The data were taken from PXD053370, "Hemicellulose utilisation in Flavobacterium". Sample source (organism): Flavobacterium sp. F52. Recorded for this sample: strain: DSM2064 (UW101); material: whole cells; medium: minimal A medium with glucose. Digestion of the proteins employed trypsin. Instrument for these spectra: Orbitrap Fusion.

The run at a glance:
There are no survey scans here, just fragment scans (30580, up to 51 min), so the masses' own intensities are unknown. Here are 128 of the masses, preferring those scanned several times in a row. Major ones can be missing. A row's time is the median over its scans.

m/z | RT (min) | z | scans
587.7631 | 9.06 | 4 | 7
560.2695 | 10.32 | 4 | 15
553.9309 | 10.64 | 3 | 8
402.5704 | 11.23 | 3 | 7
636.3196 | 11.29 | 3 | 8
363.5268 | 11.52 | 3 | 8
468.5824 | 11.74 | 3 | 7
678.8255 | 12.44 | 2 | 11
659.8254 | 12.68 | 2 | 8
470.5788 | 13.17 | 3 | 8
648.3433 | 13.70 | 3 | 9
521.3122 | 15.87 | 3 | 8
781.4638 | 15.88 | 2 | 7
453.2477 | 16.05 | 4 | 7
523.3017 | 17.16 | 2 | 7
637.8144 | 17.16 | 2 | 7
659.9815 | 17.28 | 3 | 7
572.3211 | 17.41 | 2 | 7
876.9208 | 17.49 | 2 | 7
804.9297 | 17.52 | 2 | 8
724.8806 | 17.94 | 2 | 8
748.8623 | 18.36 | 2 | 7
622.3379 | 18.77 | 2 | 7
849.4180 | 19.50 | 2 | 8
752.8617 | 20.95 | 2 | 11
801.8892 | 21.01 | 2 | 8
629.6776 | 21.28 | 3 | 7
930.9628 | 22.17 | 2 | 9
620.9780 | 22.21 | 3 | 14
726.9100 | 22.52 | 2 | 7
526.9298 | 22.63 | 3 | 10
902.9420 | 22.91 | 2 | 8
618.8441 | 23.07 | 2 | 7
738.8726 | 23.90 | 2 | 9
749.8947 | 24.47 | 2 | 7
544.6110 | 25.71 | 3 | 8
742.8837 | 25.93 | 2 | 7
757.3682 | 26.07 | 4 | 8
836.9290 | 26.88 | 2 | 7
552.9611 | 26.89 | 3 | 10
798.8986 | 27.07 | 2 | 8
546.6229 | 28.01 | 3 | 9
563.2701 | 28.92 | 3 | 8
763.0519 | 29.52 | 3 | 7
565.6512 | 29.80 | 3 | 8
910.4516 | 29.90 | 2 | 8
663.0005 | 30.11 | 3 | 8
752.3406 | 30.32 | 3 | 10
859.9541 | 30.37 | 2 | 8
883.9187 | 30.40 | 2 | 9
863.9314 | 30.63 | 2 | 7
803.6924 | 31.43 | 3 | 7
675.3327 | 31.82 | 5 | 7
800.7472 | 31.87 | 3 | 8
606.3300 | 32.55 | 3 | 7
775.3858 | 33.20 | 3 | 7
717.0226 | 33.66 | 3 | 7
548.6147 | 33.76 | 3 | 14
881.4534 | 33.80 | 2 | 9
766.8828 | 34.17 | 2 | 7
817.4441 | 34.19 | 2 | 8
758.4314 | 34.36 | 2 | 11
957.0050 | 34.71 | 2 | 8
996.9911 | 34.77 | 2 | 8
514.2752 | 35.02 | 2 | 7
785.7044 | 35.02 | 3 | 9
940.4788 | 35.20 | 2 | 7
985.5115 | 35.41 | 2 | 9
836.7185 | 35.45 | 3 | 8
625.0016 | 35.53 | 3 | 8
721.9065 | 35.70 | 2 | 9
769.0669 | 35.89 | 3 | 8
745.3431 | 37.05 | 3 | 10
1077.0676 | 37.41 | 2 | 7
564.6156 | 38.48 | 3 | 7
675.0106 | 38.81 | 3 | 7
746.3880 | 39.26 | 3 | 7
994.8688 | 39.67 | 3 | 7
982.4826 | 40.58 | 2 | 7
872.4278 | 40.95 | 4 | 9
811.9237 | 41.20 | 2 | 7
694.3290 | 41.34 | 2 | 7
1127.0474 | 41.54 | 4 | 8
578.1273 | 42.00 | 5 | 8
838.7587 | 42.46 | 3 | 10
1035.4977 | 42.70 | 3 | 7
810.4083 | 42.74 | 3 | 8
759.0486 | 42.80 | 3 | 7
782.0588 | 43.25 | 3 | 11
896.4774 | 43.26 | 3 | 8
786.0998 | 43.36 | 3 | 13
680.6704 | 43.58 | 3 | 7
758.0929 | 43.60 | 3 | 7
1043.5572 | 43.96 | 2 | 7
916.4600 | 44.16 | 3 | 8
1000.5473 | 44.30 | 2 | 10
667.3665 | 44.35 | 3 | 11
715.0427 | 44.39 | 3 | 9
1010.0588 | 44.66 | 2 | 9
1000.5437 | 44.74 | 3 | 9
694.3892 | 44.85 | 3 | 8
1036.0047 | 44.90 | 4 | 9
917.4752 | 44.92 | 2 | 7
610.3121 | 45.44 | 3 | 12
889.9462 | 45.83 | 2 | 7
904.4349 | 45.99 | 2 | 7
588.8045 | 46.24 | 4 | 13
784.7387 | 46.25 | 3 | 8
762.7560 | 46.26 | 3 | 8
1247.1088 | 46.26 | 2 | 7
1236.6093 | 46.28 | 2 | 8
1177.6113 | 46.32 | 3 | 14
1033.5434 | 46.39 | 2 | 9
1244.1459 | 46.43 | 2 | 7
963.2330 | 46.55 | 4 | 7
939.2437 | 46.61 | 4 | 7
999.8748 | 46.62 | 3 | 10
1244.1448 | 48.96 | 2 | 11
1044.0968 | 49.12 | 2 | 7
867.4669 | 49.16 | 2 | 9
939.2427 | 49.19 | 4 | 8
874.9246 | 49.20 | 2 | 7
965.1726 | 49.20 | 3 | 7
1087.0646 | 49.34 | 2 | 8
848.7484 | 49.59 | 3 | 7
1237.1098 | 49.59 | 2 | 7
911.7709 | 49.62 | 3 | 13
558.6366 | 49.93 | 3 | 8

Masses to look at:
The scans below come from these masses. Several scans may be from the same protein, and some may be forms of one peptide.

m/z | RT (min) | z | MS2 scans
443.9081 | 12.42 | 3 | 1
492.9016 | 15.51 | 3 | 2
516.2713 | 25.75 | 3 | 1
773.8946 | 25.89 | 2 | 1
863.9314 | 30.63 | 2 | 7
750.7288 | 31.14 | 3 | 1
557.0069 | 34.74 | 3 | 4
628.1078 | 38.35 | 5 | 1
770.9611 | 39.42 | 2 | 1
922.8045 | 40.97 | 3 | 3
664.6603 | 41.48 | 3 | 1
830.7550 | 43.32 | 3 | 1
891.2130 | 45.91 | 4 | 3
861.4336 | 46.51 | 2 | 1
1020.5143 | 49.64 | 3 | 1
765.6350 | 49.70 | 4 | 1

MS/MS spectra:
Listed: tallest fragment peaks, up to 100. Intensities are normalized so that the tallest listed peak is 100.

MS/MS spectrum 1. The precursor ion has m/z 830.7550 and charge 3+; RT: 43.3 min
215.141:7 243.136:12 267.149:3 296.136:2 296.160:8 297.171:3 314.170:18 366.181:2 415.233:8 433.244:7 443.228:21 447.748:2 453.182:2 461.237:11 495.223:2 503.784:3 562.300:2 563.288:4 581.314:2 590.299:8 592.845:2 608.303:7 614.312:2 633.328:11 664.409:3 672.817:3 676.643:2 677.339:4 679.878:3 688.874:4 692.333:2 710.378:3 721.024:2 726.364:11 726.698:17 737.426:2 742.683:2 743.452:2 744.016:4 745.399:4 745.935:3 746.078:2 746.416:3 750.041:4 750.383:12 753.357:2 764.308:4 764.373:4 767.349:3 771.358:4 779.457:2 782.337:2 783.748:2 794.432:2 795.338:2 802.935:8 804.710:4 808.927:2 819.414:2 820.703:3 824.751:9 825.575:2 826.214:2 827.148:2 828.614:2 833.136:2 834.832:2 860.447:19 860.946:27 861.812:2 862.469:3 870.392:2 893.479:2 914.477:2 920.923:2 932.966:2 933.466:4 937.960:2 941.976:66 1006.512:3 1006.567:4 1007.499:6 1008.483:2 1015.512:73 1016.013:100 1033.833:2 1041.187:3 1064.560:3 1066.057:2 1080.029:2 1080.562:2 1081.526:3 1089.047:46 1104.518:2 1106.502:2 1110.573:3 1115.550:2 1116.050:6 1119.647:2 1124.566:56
Labelled peaks: y_5 664.409 | y_7 893.479 | y_8 1006.567 | y_8^2 503.784 | y_9 1119.647 | y_11^2 688.874 | y_13^2 802.935 | y_14^2 860.447 | y_15^2 941.976 | y_16^2 1015.512 | y_17^2 1089.047 | y_17^3 726.364 | y_18^2 1124.566 | y_18^3 750.041 | b_2 243.136 | b_3 314.170 | b_4 461.237 | b_5 608.303 | b_6 771.358 | y_11-H2O^2 679.878 | y_15-H2O^2 932.966 | y_15-NH3^2 933.466 | y_16-H2O^2 1006.512 | y_17-H2O^2 1080.029 | y_18-H2O^2 1115.550 | y_18-NH3^2 1116.050 | b_3-H2O 296.160 | b_4-H2O 443.228 | b_5-H2O 590.299 | b_6-H2O 753.357 | a_2 215.141 | a_4 433.244 | prec-H2O^3 824.751 | internal-AFF 366.181 | y_17^3 isotope 726.698 | y_14^2 isotope 860.946 | y_16^2 isotope 1016.013
Best candidate: EIAFFYDDLQEILNDKNFKK, 99%

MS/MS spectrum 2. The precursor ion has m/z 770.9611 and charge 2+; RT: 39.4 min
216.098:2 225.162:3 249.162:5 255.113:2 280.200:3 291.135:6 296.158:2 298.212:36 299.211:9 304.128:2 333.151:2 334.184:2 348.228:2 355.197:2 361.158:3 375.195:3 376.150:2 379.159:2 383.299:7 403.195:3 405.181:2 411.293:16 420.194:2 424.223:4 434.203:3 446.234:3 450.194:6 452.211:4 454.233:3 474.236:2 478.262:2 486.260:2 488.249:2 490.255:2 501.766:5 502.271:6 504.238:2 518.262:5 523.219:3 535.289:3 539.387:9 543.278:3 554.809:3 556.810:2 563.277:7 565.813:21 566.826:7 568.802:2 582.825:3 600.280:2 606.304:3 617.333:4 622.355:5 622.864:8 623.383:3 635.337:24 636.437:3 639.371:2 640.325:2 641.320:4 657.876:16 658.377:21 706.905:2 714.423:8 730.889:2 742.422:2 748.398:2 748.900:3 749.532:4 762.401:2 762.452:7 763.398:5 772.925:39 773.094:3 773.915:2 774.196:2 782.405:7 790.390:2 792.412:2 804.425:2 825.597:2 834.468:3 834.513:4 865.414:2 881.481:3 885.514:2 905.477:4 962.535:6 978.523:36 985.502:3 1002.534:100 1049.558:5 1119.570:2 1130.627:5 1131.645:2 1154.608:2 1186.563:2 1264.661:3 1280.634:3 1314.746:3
Labelled peaks: y_6 792.412 | y_7 905.477 | y_8 1002.534 | y_8^2 501.766 | y_9 1130.627 | y_9^2 565.813 | y_10^2 622.355 | y_11 1314.746 | y_11^2 657.876 | y_12^2 714.423 | b_3 298.212 | b_4 411.293 | b_5 539.387 | b_6 636.437 | b_7 749.532 | y_8-NH3 985.502 | y_9-H2O^2 556.810 | b_3-H2O 280.200 | a_4 383.299 | prec-NH3^2 762.452 | internal-LNEF 504.238 | y_11^2 isotope 658.377
Best candidate: LIALKPLNEFINR, 99%
Probable co-eluting peptide: LYGSAAPVFPYDLK (2+), giving b_6 563.277 | y_5 635.337 | y_6 782.405 | y_8 978.523 | y_9 1049.558

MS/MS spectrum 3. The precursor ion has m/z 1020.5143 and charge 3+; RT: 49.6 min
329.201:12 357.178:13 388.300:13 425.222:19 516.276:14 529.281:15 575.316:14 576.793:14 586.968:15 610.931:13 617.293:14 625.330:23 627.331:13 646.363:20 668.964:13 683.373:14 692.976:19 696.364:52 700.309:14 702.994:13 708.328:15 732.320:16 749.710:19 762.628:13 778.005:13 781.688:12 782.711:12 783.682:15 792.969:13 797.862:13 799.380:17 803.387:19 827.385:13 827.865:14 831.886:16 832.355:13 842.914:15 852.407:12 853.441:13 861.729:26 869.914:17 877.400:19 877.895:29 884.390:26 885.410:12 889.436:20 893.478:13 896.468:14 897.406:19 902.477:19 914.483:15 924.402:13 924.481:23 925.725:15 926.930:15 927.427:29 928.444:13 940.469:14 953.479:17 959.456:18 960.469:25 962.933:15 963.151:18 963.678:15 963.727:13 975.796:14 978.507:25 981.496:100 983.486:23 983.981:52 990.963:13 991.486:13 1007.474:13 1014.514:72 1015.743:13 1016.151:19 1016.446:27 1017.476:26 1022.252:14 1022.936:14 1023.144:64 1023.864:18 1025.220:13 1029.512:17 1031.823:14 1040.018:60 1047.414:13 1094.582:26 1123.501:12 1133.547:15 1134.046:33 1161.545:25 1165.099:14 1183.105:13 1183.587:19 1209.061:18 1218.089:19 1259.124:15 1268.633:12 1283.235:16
Labelled peaks: y_5 625.330 | y_6 696.364 | y_8 924.481 | y_9 981.496 | y_10 1094.582 | b_5 617.293 | b_6 732.320 | b_13^2 827.865 | b_14^2 877.400 | b_15^2 926.930 | b_16^2 983.486 | b_17^2 1040.018 | b_21^2 1218.089 | b_22^2 1268.633 | prec-H2O^3 1014.514 | internal-GEVA 357.178 | b_14^2 isotope 877.895 | b_15^2 isotope 927.427 | b_16^2 isotope 983.981
Best candidate: EMLDKDPYFEEKEVVLLGEVATVSYR, 90%

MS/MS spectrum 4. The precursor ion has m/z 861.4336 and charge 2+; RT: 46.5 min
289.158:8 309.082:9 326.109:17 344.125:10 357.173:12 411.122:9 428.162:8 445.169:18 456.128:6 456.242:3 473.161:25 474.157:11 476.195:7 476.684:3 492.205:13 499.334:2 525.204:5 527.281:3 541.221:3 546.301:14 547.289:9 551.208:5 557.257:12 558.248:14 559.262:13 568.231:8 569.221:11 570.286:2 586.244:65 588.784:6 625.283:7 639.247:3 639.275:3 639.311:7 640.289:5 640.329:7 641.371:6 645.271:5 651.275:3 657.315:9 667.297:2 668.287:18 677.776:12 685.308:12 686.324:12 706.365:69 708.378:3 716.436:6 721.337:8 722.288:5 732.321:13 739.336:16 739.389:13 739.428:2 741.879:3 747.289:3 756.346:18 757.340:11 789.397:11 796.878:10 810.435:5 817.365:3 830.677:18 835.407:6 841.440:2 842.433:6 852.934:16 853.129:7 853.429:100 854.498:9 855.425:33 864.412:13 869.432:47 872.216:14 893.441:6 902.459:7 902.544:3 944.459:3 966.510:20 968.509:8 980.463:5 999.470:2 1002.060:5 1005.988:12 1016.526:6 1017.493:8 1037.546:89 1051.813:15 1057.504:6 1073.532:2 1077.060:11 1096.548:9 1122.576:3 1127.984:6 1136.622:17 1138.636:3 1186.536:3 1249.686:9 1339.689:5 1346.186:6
Labelled peaks: y_2 289.158 | y_6 706.365 | y_7 853.429 | y_8 966.510 | y_9 1037.546 | y_10 1136.622 | y_11 1249.686 | b_3 344.125 | b_4 473.161 | b_5 586.244 | b_6 685.308 | b_7 756.346 | b_8 869.432 | b_10 1073.532 | b_3-H2O 326.109 | b_4-NH3 456.128 | b_5-H2O 568.231 | b_5-NH3 569.221 | b_6-H2O 667.297 | b_6-NH3 668.287 | b_7-NH3 739.336 | b_9-NH3 999.470 | a_4 445.169 | a_5 558.248 | a_6 657.315 | a_8 841.440 | prec-NH3^2 852.934 | internal-NEL 357.173 | internal-NELV 456.242
Best candidate: NN(+0.98)NELVAIFGNFVNR, 65%; else NNN(+0.98)ELVAIFGNFVNR, 20%; else N(+0.98)NNELVAIFGNFVNR, 10%
These differ only in where the modification sits.

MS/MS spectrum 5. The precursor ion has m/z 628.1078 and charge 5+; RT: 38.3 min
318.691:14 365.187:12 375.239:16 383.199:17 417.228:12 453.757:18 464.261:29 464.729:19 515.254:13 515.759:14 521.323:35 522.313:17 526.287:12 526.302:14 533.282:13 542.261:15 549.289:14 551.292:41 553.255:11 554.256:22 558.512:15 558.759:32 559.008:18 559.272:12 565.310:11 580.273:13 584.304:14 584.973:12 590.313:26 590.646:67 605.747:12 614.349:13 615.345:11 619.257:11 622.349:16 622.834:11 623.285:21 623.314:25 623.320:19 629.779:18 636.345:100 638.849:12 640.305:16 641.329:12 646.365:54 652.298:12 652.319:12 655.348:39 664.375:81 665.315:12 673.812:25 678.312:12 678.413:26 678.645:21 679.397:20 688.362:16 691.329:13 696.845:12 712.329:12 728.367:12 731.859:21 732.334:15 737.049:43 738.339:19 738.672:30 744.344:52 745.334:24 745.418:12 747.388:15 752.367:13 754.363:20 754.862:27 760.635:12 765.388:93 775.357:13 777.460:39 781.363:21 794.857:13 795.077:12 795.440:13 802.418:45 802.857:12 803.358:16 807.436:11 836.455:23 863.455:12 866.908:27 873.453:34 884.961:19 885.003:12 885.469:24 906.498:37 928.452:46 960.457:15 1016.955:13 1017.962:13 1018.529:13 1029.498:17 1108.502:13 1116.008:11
Labelled peaks: y_4 521.323 | y_5 636.345 | y_6 765.388 | y_6^2 383.199 | y_7 928.452 | y_7^2 464.729 | y_8 1029.498 | y_8^2 515.254 | y_10^2 623.285 | y_11^2 673.812 | y_12^2 738.339 | y_13^2 802.857 | y_14^2 866.908 | y_15^3 640.305 | y_16^2 1016.955 | y_16^3 678.312 | y_18^2 1116.008 | y_18^3 744.344 | b_4 464.261 | b_5 551.292 | b_6 664.375 | b_7 777.460 | b_8 906.498 | b_8^2 453.757 | y_6-H2O 747.388 | b_5-H2O 533.282 | b_6-H2O 646.365 | y_8^2 isotope 515.759 | y_16^3 isotope 678.645 | y_13^2 isotope 803.358
Best candidate: VNIHSLIEPTNWKEETSETYEDFAKR, 99%

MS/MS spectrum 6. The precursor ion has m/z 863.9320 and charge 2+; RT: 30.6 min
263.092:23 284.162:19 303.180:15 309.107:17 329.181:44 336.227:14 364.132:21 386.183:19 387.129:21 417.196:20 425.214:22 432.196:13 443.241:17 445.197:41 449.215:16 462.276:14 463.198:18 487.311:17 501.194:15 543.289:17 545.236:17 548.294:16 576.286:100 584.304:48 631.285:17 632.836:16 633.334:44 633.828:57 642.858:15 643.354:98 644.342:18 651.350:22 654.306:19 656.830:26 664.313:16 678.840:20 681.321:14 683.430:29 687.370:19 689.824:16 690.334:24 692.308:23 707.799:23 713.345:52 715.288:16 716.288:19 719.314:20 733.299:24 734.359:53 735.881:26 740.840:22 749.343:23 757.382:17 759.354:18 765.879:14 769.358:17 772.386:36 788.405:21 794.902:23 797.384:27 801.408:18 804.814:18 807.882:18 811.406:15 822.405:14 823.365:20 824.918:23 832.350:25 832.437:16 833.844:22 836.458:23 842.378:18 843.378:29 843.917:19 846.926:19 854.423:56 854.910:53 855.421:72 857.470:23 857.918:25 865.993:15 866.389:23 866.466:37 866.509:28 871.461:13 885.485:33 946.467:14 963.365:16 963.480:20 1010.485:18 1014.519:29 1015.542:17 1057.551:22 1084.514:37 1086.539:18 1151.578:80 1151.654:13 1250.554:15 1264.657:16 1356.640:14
Labelled peaks: y_3 303.180 | y_7 643.354 | y_8 772.386 | y_9 885.485 | y_9^2 443.241 | y_10 1014.519 | y_11 1151.578 | y_12 1264.657 | y_12^2 632.836 | b_2 263.092 | b_3 364.132 | b_4 463.198 | b_5 576.286 | b_6 713.345 | b_7 842.378 | b_9 1084.514 | b_4-H2O 445.197 | b_12-H2O^2 654.306 | a_5 548.294 | prec-NH3^2 855.421
Best candidate: MMTVIHELEPSGVGAR, 99%

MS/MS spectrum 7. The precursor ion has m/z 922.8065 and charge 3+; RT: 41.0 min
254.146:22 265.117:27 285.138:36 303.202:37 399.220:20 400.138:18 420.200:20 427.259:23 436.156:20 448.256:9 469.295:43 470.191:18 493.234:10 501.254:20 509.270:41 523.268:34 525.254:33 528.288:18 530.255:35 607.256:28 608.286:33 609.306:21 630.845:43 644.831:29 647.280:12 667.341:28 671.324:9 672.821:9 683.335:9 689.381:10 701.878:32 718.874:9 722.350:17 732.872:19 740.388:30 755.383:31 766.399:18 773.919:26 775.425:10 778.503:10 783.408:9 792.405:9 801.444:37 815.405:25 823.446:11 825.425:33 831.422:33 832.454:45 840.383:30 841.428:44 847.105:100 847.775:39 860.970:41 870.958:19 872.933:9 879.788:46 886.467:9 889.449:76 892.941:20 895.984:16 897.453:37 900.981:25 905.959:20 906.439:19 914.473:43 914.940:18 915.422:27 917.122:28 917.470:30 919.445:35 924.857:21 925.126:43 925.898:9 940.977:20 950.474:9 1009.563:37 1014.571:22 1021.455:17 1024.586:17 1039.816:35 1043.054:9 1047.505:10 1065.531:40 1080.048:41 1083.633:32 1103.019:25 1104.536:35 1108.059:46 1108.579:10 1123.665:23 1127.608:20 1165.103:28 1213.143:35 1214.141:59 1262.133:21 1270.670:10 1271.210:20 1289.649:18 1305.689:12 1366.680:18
Labelled peaks: no assignments
Best candidate: unidentified

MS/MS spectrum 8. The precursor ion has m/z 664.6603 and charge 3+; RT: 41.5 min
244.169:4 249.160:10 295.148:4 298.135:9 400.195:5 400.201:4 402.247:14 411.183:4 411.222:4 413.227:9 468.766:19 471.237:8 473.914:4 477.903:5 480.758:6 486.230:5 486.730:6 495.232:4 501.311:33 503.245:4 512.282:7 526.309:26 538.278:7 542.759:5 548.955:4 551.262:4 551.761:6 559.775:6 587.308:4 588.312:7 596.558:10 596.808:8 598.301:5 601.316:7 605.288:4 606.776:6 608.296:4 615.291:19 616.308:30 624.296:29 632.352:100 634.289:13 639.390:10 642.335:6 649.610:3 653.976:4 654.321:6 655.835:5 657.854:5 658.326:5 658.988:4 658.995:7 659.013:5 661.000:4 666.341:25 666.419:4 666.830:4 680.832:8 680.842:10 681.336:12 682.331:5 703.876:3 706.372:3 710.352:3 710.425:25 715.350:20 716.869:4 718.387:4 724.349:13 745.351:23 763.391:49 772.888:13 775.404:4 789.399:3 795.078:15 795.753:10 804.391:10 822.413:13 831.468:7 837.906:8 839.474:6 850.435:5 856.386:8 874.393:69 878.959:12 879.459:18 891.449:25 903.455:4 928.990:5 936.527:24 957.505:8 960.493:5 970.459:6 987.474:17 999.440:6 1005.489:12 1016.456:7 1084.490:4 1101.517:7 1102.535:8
Labelled peaks: y_3 402.247 | y_4 501.311 | y_5 632.352 | y_6 763.391 | y_7 891.449 | y_8 1005.489 | y_8^2 503.245 | b_6 616.308 | b_7 745.351 | b_8 874.393 | b_9 987.474 | b_10 1101.517 | b_10^2 551.262 | b_11^2 615.291 | b_6-H2O 598.301 | b_8-H2O 856.386 | b_10-NH3 1084.490 | b_11-NH3^2 606.776 | a_6 588.312 | prec-NH3^3 658.988
Best candidate: KGMEGLEEINQMMVNLR, 99%

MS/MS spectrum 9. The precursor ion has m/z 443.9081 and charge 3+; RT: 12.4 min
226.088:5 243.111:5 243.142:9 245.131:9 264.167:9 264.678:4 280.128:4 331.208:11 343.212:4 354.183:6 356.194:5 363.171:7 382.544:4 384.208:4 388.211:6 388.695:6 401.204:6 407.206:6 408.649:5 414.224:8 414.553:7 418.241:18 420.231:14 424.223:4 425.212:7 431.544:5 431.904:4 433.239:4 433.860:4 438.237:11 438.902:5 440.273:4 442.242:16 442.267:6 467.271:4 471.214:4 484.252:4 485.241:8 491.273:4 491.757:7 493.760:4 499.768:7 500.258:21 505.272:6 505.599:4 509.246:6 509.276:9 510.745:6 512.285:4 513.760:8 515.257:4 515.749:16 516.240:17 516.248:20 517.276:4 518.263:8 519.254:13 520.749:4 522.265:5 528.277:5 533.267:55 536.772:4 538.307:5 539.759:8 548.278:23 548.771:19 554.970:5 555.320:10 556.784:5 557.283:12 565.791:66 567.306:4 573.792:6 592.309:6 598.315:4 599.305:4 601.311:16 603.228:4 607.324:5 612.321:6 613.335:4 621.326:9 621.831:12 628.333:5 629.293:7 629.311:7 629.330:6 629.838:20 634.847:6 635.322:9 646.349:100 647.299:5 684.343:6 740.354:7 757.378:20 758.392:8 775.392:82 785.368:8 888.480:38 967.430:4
Labelled peaks: y_3 418.241 | y_4 533.267 | y_5 646.349 | y_6 775.392 | y_7 888.480 | y_9^2 565.791 | y_10^2 629.838 | y_10^3 420.231 | b_4 442.242 | b_5 555.320 | b_10^2 592.309 | y_4-H2O 515.257 | y_4-NH3 516.240 | y_5-H2O 628.333 | y_5-NH3 629.330 | y_6-H2O 757.378 | y_8-H2O^2 499.768 | y_8-NH3^2 500.258 | y_9-H2O^2 556.784 | y_9-NH3^2 557.283 | y_10-NH3^2 621.326 | b_4-H2O 424.223 | b_4-NH3 425.212 | prec-NH3^3 438.237 | internal-NQL 356.194 | y_10-NH3^2 isotope 621.831
Best candidate: AKNQLELDRDK, 99%

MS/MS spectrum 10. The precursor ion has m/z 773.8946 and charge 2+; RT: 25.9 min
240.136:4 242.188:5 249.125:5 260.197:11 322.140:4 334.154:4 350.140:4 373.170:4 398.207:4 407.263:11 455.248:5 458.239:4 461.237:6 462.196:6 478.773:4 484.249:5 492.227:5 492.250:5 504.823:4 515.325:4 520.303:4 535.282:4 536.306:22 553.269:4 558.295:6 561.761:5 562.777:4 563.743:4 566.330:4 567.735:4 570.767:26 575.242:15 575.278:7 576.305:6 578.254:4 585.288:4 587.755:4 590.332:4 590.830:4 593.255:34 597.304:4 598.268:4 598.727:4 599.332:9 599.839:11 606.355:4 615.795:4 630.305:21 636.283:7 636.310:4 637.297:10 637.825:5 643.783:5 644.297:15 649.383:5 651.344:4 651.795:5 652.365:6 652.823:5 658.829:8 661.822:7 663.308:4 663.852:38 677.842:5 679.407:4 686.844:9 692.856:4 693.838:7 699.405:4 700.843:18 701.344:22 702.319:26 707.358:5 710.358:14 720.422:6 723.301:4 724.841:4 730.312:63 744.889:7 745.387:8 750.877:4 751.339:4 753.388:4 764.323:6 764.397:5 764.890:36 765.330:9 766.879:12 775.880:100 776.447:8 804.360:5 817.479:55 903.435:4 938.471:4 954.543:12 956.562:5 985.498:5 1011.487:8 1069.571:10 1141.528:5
Labelled peaks: y_2 260.197 | y_3 407.263 | y_4 536.306 | y_5 649.383 | y_6 720.422 | y_7 817.479 | y_8 954.543 | y_9 1069.571 | y_9^2 535.282 | y_10^2 599.332 | y_11^2 663.852 | y_12^2 745.387 | b_5 593.255 | b_6 730.312 | b_9 1011.487 | b_10^2 570.767 | b_11^2 644.297 | b_12^2 700.843 | y_10-H2O^2 590.332 | b_5-H2O 575.242 | b_10-H2O^2 561.761 | a_3 322.140 | a_6 702.319 | prec-H2O^2 764.890 | internal-EKD 373.170 | internal-AIEF 461.237 | y_10-H2O^2 isotope 590.830 | y_10^2 isotope 599.839 | b_12^2 isotope 701.344
Best candidate: GYEKDHPAIEFLK, 99%

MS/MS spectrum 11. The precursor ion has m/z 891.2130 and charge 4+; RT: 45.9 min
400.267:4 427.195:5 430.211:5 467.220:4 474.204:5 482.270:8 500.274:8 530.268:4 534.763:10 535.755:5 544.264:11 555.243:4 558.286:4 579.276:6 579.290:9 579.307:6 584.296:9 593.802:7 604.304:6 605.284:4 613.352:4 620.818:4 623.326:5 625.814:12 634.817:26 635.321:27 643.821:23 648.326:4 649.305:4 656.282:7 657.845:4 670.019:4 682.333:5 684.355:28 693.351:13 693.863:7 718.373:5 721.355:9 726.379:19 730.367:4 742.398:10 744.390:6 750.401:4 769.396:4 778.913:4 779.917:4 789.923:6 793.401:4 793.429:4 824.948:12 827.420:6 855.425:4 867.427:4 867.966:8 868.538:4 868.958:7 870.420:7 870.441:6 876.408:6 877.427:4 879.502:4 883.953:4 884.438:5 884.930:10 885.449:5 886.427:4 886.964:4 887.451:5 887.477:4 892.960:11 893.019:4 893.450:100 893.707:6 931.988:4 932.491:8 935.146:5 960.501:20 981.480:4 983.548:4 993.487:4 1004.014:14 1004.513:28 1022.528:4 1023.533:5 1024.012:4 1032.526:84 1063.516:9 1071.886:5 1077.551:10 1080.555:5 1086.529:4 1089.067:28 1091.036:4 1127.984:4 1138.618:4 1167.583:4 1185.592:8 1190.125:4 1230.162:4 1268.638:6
Labelled peaks: y_3 400.267 | y_7 868.538 | y_8 983.548 | y_15^2 867.966 | y_16^2 931.988 | y_17^2 960.501 | y_18^2 1004.014 | y_19^2 1032.526 | y_20^2 1089.067 | y_20^3 726.379 | y_21^2 1138.618 | b_4 500.274 | b_5 613.352 | b_6 742.398 | b_7 870.441 | b_9 1086.529 | b_10 1185.592 | b_11^2 643.821 | b_12^2 693.351 | b_19^2 993.487 | y_12-H2O^2 744.390 | y_13-H2O^2 779.917 | y_19-H2O^2 1023.533 | y_19-NH3^2 1024.012 | y_20-NH3^2 1080.555 | y_23-NH3^2 1230.162 | b_4-H2O 482.270 | b_9-H2O^2 534.763 | b_10-H2O 1167.583 | b_10-H2O^2 584.296 | b_11-H2O 1268.638 | b_11-H2O^2 634.817 | b_11-NH3^2 635.321 | b_12-H2O^2 684.355 | b_14-H2O^2 769.396 | prec-NH3^4 886.964 | y_16^2 isotope 932.491 | y_18^2 isotope 1004.513
Best candidate: KEEILEQDTVTVIGSGQSAAEVFFDLLQNRPK, 99%

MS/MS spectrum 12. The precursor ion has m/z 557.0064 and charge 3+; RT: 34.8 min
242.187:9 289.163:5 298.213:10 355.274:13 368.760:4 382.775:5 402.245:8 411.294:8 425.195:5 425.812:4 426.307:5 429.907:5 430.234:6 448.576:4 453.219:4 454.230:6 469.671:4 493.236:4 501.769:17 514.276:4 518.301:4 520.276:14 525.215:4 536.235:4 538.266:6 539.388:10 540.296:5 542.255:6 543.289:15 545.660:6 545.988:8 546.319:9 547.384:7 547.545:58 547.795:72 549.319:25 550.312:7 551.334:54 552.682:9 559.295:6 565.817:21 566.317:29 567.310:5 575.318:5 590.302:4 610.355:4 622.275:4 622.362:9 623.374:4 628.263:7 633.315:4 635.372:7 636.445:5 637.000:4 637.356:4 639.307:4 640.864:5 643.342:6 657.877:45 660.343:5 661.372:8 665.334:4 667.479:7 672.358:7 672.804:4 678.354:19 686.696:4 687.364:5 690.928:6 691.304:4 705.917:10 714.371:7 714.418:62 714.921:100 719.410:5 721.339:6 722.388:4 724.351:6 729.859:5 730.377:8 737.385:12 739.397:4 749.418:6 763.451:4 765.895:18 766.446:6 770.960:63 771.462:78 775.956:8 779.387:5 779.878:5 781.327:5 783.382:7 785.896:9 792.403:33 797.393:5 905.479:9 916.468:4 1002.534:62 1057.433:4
Against scan 2, the neutral mass is about 128.09 Da heavier. Recurring here: scan 2's y_6, y_7, y_8, y_8^2, y_9^2, y_10^2, y_11^2 and y_12^2. Shifted by that mass: that scan's b_3 to 426.307 (b_4 here), b_4 to 539.388 (b_5 here), b_5 to 667.479 (b_6 here).
Labelled peaks: y_2 289.163 | y_3 402.245 | y_4 549.319 | y_5 678.354 | y_6 792.403 | y_7 905.479 | y_8 1002.534 | y_8^2 501.769 | y_9^2 565.817 | y_10^2 622.362 | y_11^2 657.877 | y_12^2 714.418 | y_13^2 770.960 | b_2 242.187 | b_3 355.274 | b_4 426.307 | b_5 539.388 | b_6 667.479 | b_7^2 382.775 | b_12^2 690.928 | y_5-H2O 660.343 | y_12-NH3^2 705.917 | prec-NH3^3 551.334 | internal-LIA 298.213 | internal-LIAL 411.294 | internal-PLNE 454.230 | y_9^2 isotope 566.317 | y_12^2 isotope 714.921 | y_13^2 isotope 771.462
Best candidate: KLIALKPLNEFINR, 99%

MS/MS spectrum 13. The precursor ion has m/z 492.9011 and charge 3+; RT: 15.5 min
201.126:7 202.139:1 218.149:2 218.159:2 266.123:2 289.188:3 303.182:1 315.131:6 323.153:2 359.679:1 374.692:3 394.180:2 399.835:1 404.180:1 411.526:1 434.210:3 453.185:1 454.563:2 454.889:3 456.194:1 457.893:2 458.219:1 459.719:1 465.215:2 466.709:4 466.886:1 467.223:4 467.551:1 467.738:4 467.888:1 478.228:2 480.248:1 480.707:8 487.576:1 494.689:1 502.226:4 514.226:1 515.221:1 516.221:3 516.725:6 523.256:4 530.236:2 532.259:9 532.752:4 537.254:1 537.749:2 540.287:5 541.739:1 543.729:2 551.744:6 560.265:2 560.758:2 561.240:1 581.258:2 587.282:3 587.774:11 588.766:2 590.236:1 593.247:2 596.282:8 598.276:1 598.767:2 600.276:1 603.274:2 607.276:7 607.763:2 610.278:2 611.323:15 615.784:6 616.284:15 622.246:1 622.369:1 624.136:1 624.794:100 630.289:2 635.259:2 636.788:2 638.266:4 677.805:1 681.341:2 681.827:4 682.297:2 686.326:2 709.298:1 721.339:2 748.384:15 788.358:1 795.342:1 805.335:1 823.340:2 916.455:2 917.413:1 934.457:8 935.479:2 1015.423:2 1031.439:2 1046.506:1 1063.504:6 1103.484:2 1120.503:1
Labelled peaks: y_2 218.149 | y_3 289.188 | y_5 540.287 | y_6 611.323 | y_7 748.384 | y_7^2 374.692 | y_8 934.457 | y_8^2 467.738 | y_9 1063.504 | y_9^2 532.259 | y_10^2 596.282 | y_11^2 624.794 | y_12^2 681.341 | y_12^3 454.563 | b_11^2 630.289 | y_5-NH3 523.256 | y_10-H2O^2 587.282 | y_10-NH3^2 587.774 | y_11-H2O^2 615.784 | y_11-NH3^2 616.284 | a_2 201.126 | internal-GQE 315.131 | internal-ANHA 394.180 | internal-EWH 453.185
Best candidate: DLGQEWHANHAAK, 99%

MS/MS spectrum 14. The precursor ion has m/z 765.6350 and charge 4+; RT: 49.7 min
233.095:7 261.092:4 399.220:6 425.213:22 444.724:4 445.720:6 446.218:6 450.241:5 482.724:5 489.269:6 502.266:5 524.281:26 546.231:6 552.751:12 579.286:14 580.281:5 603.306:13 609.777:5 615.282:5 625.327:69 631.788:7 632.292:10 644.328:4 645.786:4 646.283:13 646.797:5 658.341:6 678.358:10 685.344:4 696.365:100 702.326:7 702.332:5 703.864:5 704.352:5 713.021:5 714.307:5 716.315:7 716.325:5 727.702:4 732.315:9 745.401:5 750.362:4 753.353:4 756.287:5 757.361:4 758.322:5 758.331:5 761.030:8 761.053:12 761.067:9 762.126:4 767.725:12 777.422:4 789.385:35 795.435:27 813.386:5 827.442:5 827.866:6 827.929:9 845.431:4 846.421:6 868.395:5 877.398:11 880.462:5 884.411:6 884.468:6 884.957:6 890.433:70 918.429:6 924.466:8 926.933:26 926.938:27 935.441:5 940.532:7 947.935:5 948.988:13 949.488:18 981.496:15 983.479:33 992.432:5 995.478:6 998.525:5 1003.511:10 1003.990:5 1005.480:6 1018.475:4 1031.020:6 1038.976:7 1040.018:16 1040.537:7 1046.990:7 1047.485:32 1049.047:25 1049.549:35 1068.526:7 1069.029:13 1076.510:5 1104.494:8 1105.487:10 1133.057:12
Same neutral mass as scan 3, in a different charge state and at about the same time. Recurring here: scan 3's b_14^2, b_15^2, b_16^2, b_17^2, y_5, y_6, y_8 and y_9.
Labelled peaks: y_3 425.213 | y_4 524.281 | y_5 625.327 | y_6 696.365 | y_7 795.435 | y_8 924.466 | y_9 981.496 | b_2 261.092 | b_6 732.315 | b_8 992.432 | b_13^2 827.866 | b_14^2 877.398 | b_15^2 926.938 | b_16^2 983.479 | b_17^2 1040.018 | b_18^2 1068.526 | b_19^2 1133.057 | y_6-H2O 678.358 | y_7-H2O 777.422 | b_6-H2O 714.307 | b_14-H2O^2 868.395 | b_15-NH3^2 918.429 | b_17-H2O^2 1031.020 | a_2 233.095 | internal-LGEV 399.220 | b_18^2 isotope 1069.029
Best candidate: EMLDKDPYFEEKEVVLLGEVATVSYR, 99%
Probable co-eluting peptide: SLSNSSHVYEWITWNNDLK (3+), giving y_5 603.306 | y_6 789.385 | y_7 890.433 | y_8 1003.511 | b_10 1104.494

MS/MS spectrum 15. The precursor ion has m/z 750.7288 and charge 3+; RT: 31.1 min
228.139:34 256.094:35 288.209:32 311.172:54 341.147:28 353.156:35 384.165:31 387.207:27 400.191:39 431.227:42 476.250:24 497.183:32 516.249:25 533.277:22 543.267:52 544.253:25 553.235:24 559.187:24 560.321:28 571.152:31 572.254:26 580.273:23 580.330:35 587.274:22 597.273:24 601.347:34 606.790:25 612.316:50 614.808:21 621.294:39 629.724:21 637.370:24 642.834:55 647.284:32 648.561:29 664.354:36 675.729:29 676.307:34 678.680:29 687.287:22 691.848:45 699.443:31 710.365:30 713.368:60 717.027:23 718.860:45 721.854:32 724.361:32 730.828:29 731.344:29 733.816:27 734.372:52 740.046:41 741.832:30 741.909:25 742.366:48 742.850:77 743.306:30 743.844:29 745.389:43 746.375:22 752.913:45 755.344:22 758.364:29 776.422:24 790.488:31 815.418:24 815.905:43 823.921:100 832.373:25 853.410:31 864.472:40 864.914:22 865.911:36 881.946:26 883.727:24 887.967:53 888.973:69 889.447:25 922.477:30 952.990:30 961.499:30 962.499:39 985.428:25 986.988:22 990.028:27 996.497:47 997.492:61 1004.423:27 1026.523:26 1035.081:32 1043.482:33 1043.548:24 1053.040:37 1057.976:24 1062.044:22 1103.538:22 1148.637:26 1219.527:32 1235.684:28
Labelled peaks: y_6 790.488 | y_14^2 823.921 | y_15^2 887.967 | y_16^2 961.499 | b_4 476.250 | b_10 1103.538 | b_15^2 865.911 | b_16^2 922.477 | y_14-NH3^2 815.418 | y_16-NH3^2 952.990 | b_3-H2O 311.172 | b_10-H2O^2 543.267 | b_13-H2O^2 721.854 | b_17-H2O^2 986.988 | b_18-H2O^2 1043.548
Best candidate: ISQFKPDEASIDENRIFIK, 70%

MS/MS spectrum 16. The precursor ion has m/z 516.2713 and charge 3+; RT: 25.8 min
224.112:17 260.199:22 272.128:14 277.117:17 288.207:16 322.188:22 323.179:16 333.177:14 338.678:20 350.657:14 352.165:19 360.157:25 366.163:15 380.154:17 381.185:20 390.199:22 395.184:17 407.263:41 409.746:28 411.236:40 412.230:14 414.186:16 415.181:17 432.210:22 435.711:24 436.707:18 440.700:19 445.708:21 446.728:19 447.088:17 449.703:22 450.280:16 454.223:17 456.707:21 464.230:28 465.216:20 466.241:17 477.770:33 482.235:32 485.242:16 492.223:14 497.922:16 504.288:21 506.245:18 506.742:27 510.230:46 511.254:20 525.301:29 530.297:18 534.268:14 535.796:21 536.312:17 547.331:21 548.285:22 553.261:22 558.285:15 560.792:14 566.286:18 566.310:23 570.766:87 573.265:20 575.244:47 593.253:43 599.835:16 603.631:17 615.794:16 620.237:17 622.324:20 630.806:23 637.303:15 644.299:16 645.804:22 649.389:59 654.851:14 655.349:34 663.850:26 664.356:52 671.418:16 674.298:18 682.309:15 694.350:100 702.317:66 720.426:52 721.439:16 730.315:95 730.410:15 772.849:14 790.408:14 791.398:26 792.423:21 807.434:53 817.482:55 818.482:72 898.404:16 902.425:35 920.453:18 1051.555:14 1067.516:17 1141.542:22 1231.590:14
Same neutral mass as scan 10, at another charge and at about the same time. Shared peaks include scan 10's b_11^2, y_2, y_3, y_4, y_5, y_6, y_7 and y_11^2.
Labelled peaks: y_2 260.199 | y_3 407.263 | y_4 536.312 | y_5 649.389 | y_6 720.426 | y_7 817.482 | y_8^2 477.770 | y_11^2 663.850 | b_5 593.253 | b_6 730.315 | b_7^2 414.186 | b_8 898.404 | b_8^2 449.703 | b_9^2 506.245 | b_10^2 570.766 | b_11^2 644.299 | y_9-H2O 1051.555 | y_11-H2O^2 654.851 | b_5-H2O 575.244 | b_8-H2O^2 440.700 | a_6 702.317 | internal-KDH 381.185 | internal-IEF 390.199 | internal-EKDH 510.230
Best candidate: GYEKDHPAIEFLK, 90%

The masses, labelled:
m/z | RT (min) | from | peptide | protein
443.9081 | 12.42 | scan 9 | AKNQLELDRDK | -
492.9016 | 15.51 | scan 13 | DLGQEWHANHAAK | -
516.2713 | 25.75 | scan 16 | GYEKDHPAIEFLK | DUF2461 domain containing protein (A0A444VSZ8)
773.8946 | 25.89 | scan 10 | GYEKDHPAIEFLK | DUF2461 domain containing protein (A0A444VSZ8)
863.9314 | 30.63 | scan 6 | MMTVIHELEPSGVGAR | -
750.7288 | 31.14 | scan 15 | ISQFKPDEASIDENRIFIK (uncertain) | DUF1697 domain containing protein (A0A444VTE7), if the peptide is right
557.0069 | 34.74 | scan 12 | KLIALKPLNEFINR | DUF2461 domain containing protein (A0A444VSZ8)
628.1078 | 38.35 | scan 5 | VNIHSLIEPTNWKEETSETYEDFAKR | -
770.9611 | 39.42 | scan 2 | LIALKPLNEFINR | DUF2461 domain containing protein (A0A444VSZ8)
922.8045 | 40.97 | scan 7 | not assigned | -
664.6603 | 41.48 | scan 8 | KGMEGLEEINQMMVNLR | -
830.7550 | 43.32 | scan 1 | EIAFFYDDLQEILNDKNFKK | DUF2461 domain containing protein (A0A444VSZ8)
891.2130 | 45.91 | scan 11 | KEEILEQDTVTVIGSGQSAAEVFFDLLQNRPK | -
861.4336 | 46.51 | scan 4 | NN(+0.98)NELVAIFGNFVNR (site uncertain) | -
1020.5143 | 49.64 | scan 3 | EMLDKDPYFEEKEVVLLGEVATVSYR | -
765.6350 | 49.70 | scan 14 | EMLDKDPYFEEKEVVLLGEVATVSYR | -

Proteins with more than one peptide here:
- Scans 1, 2, 10, 12 and 16: 4 peptides of DUF2461 domain containing protein (NU08_4244, A0A444VSZ8, Flavobacterium anhuiense). These scans cover residues 128-147, 166-178 and 205-218 of its 225 residues.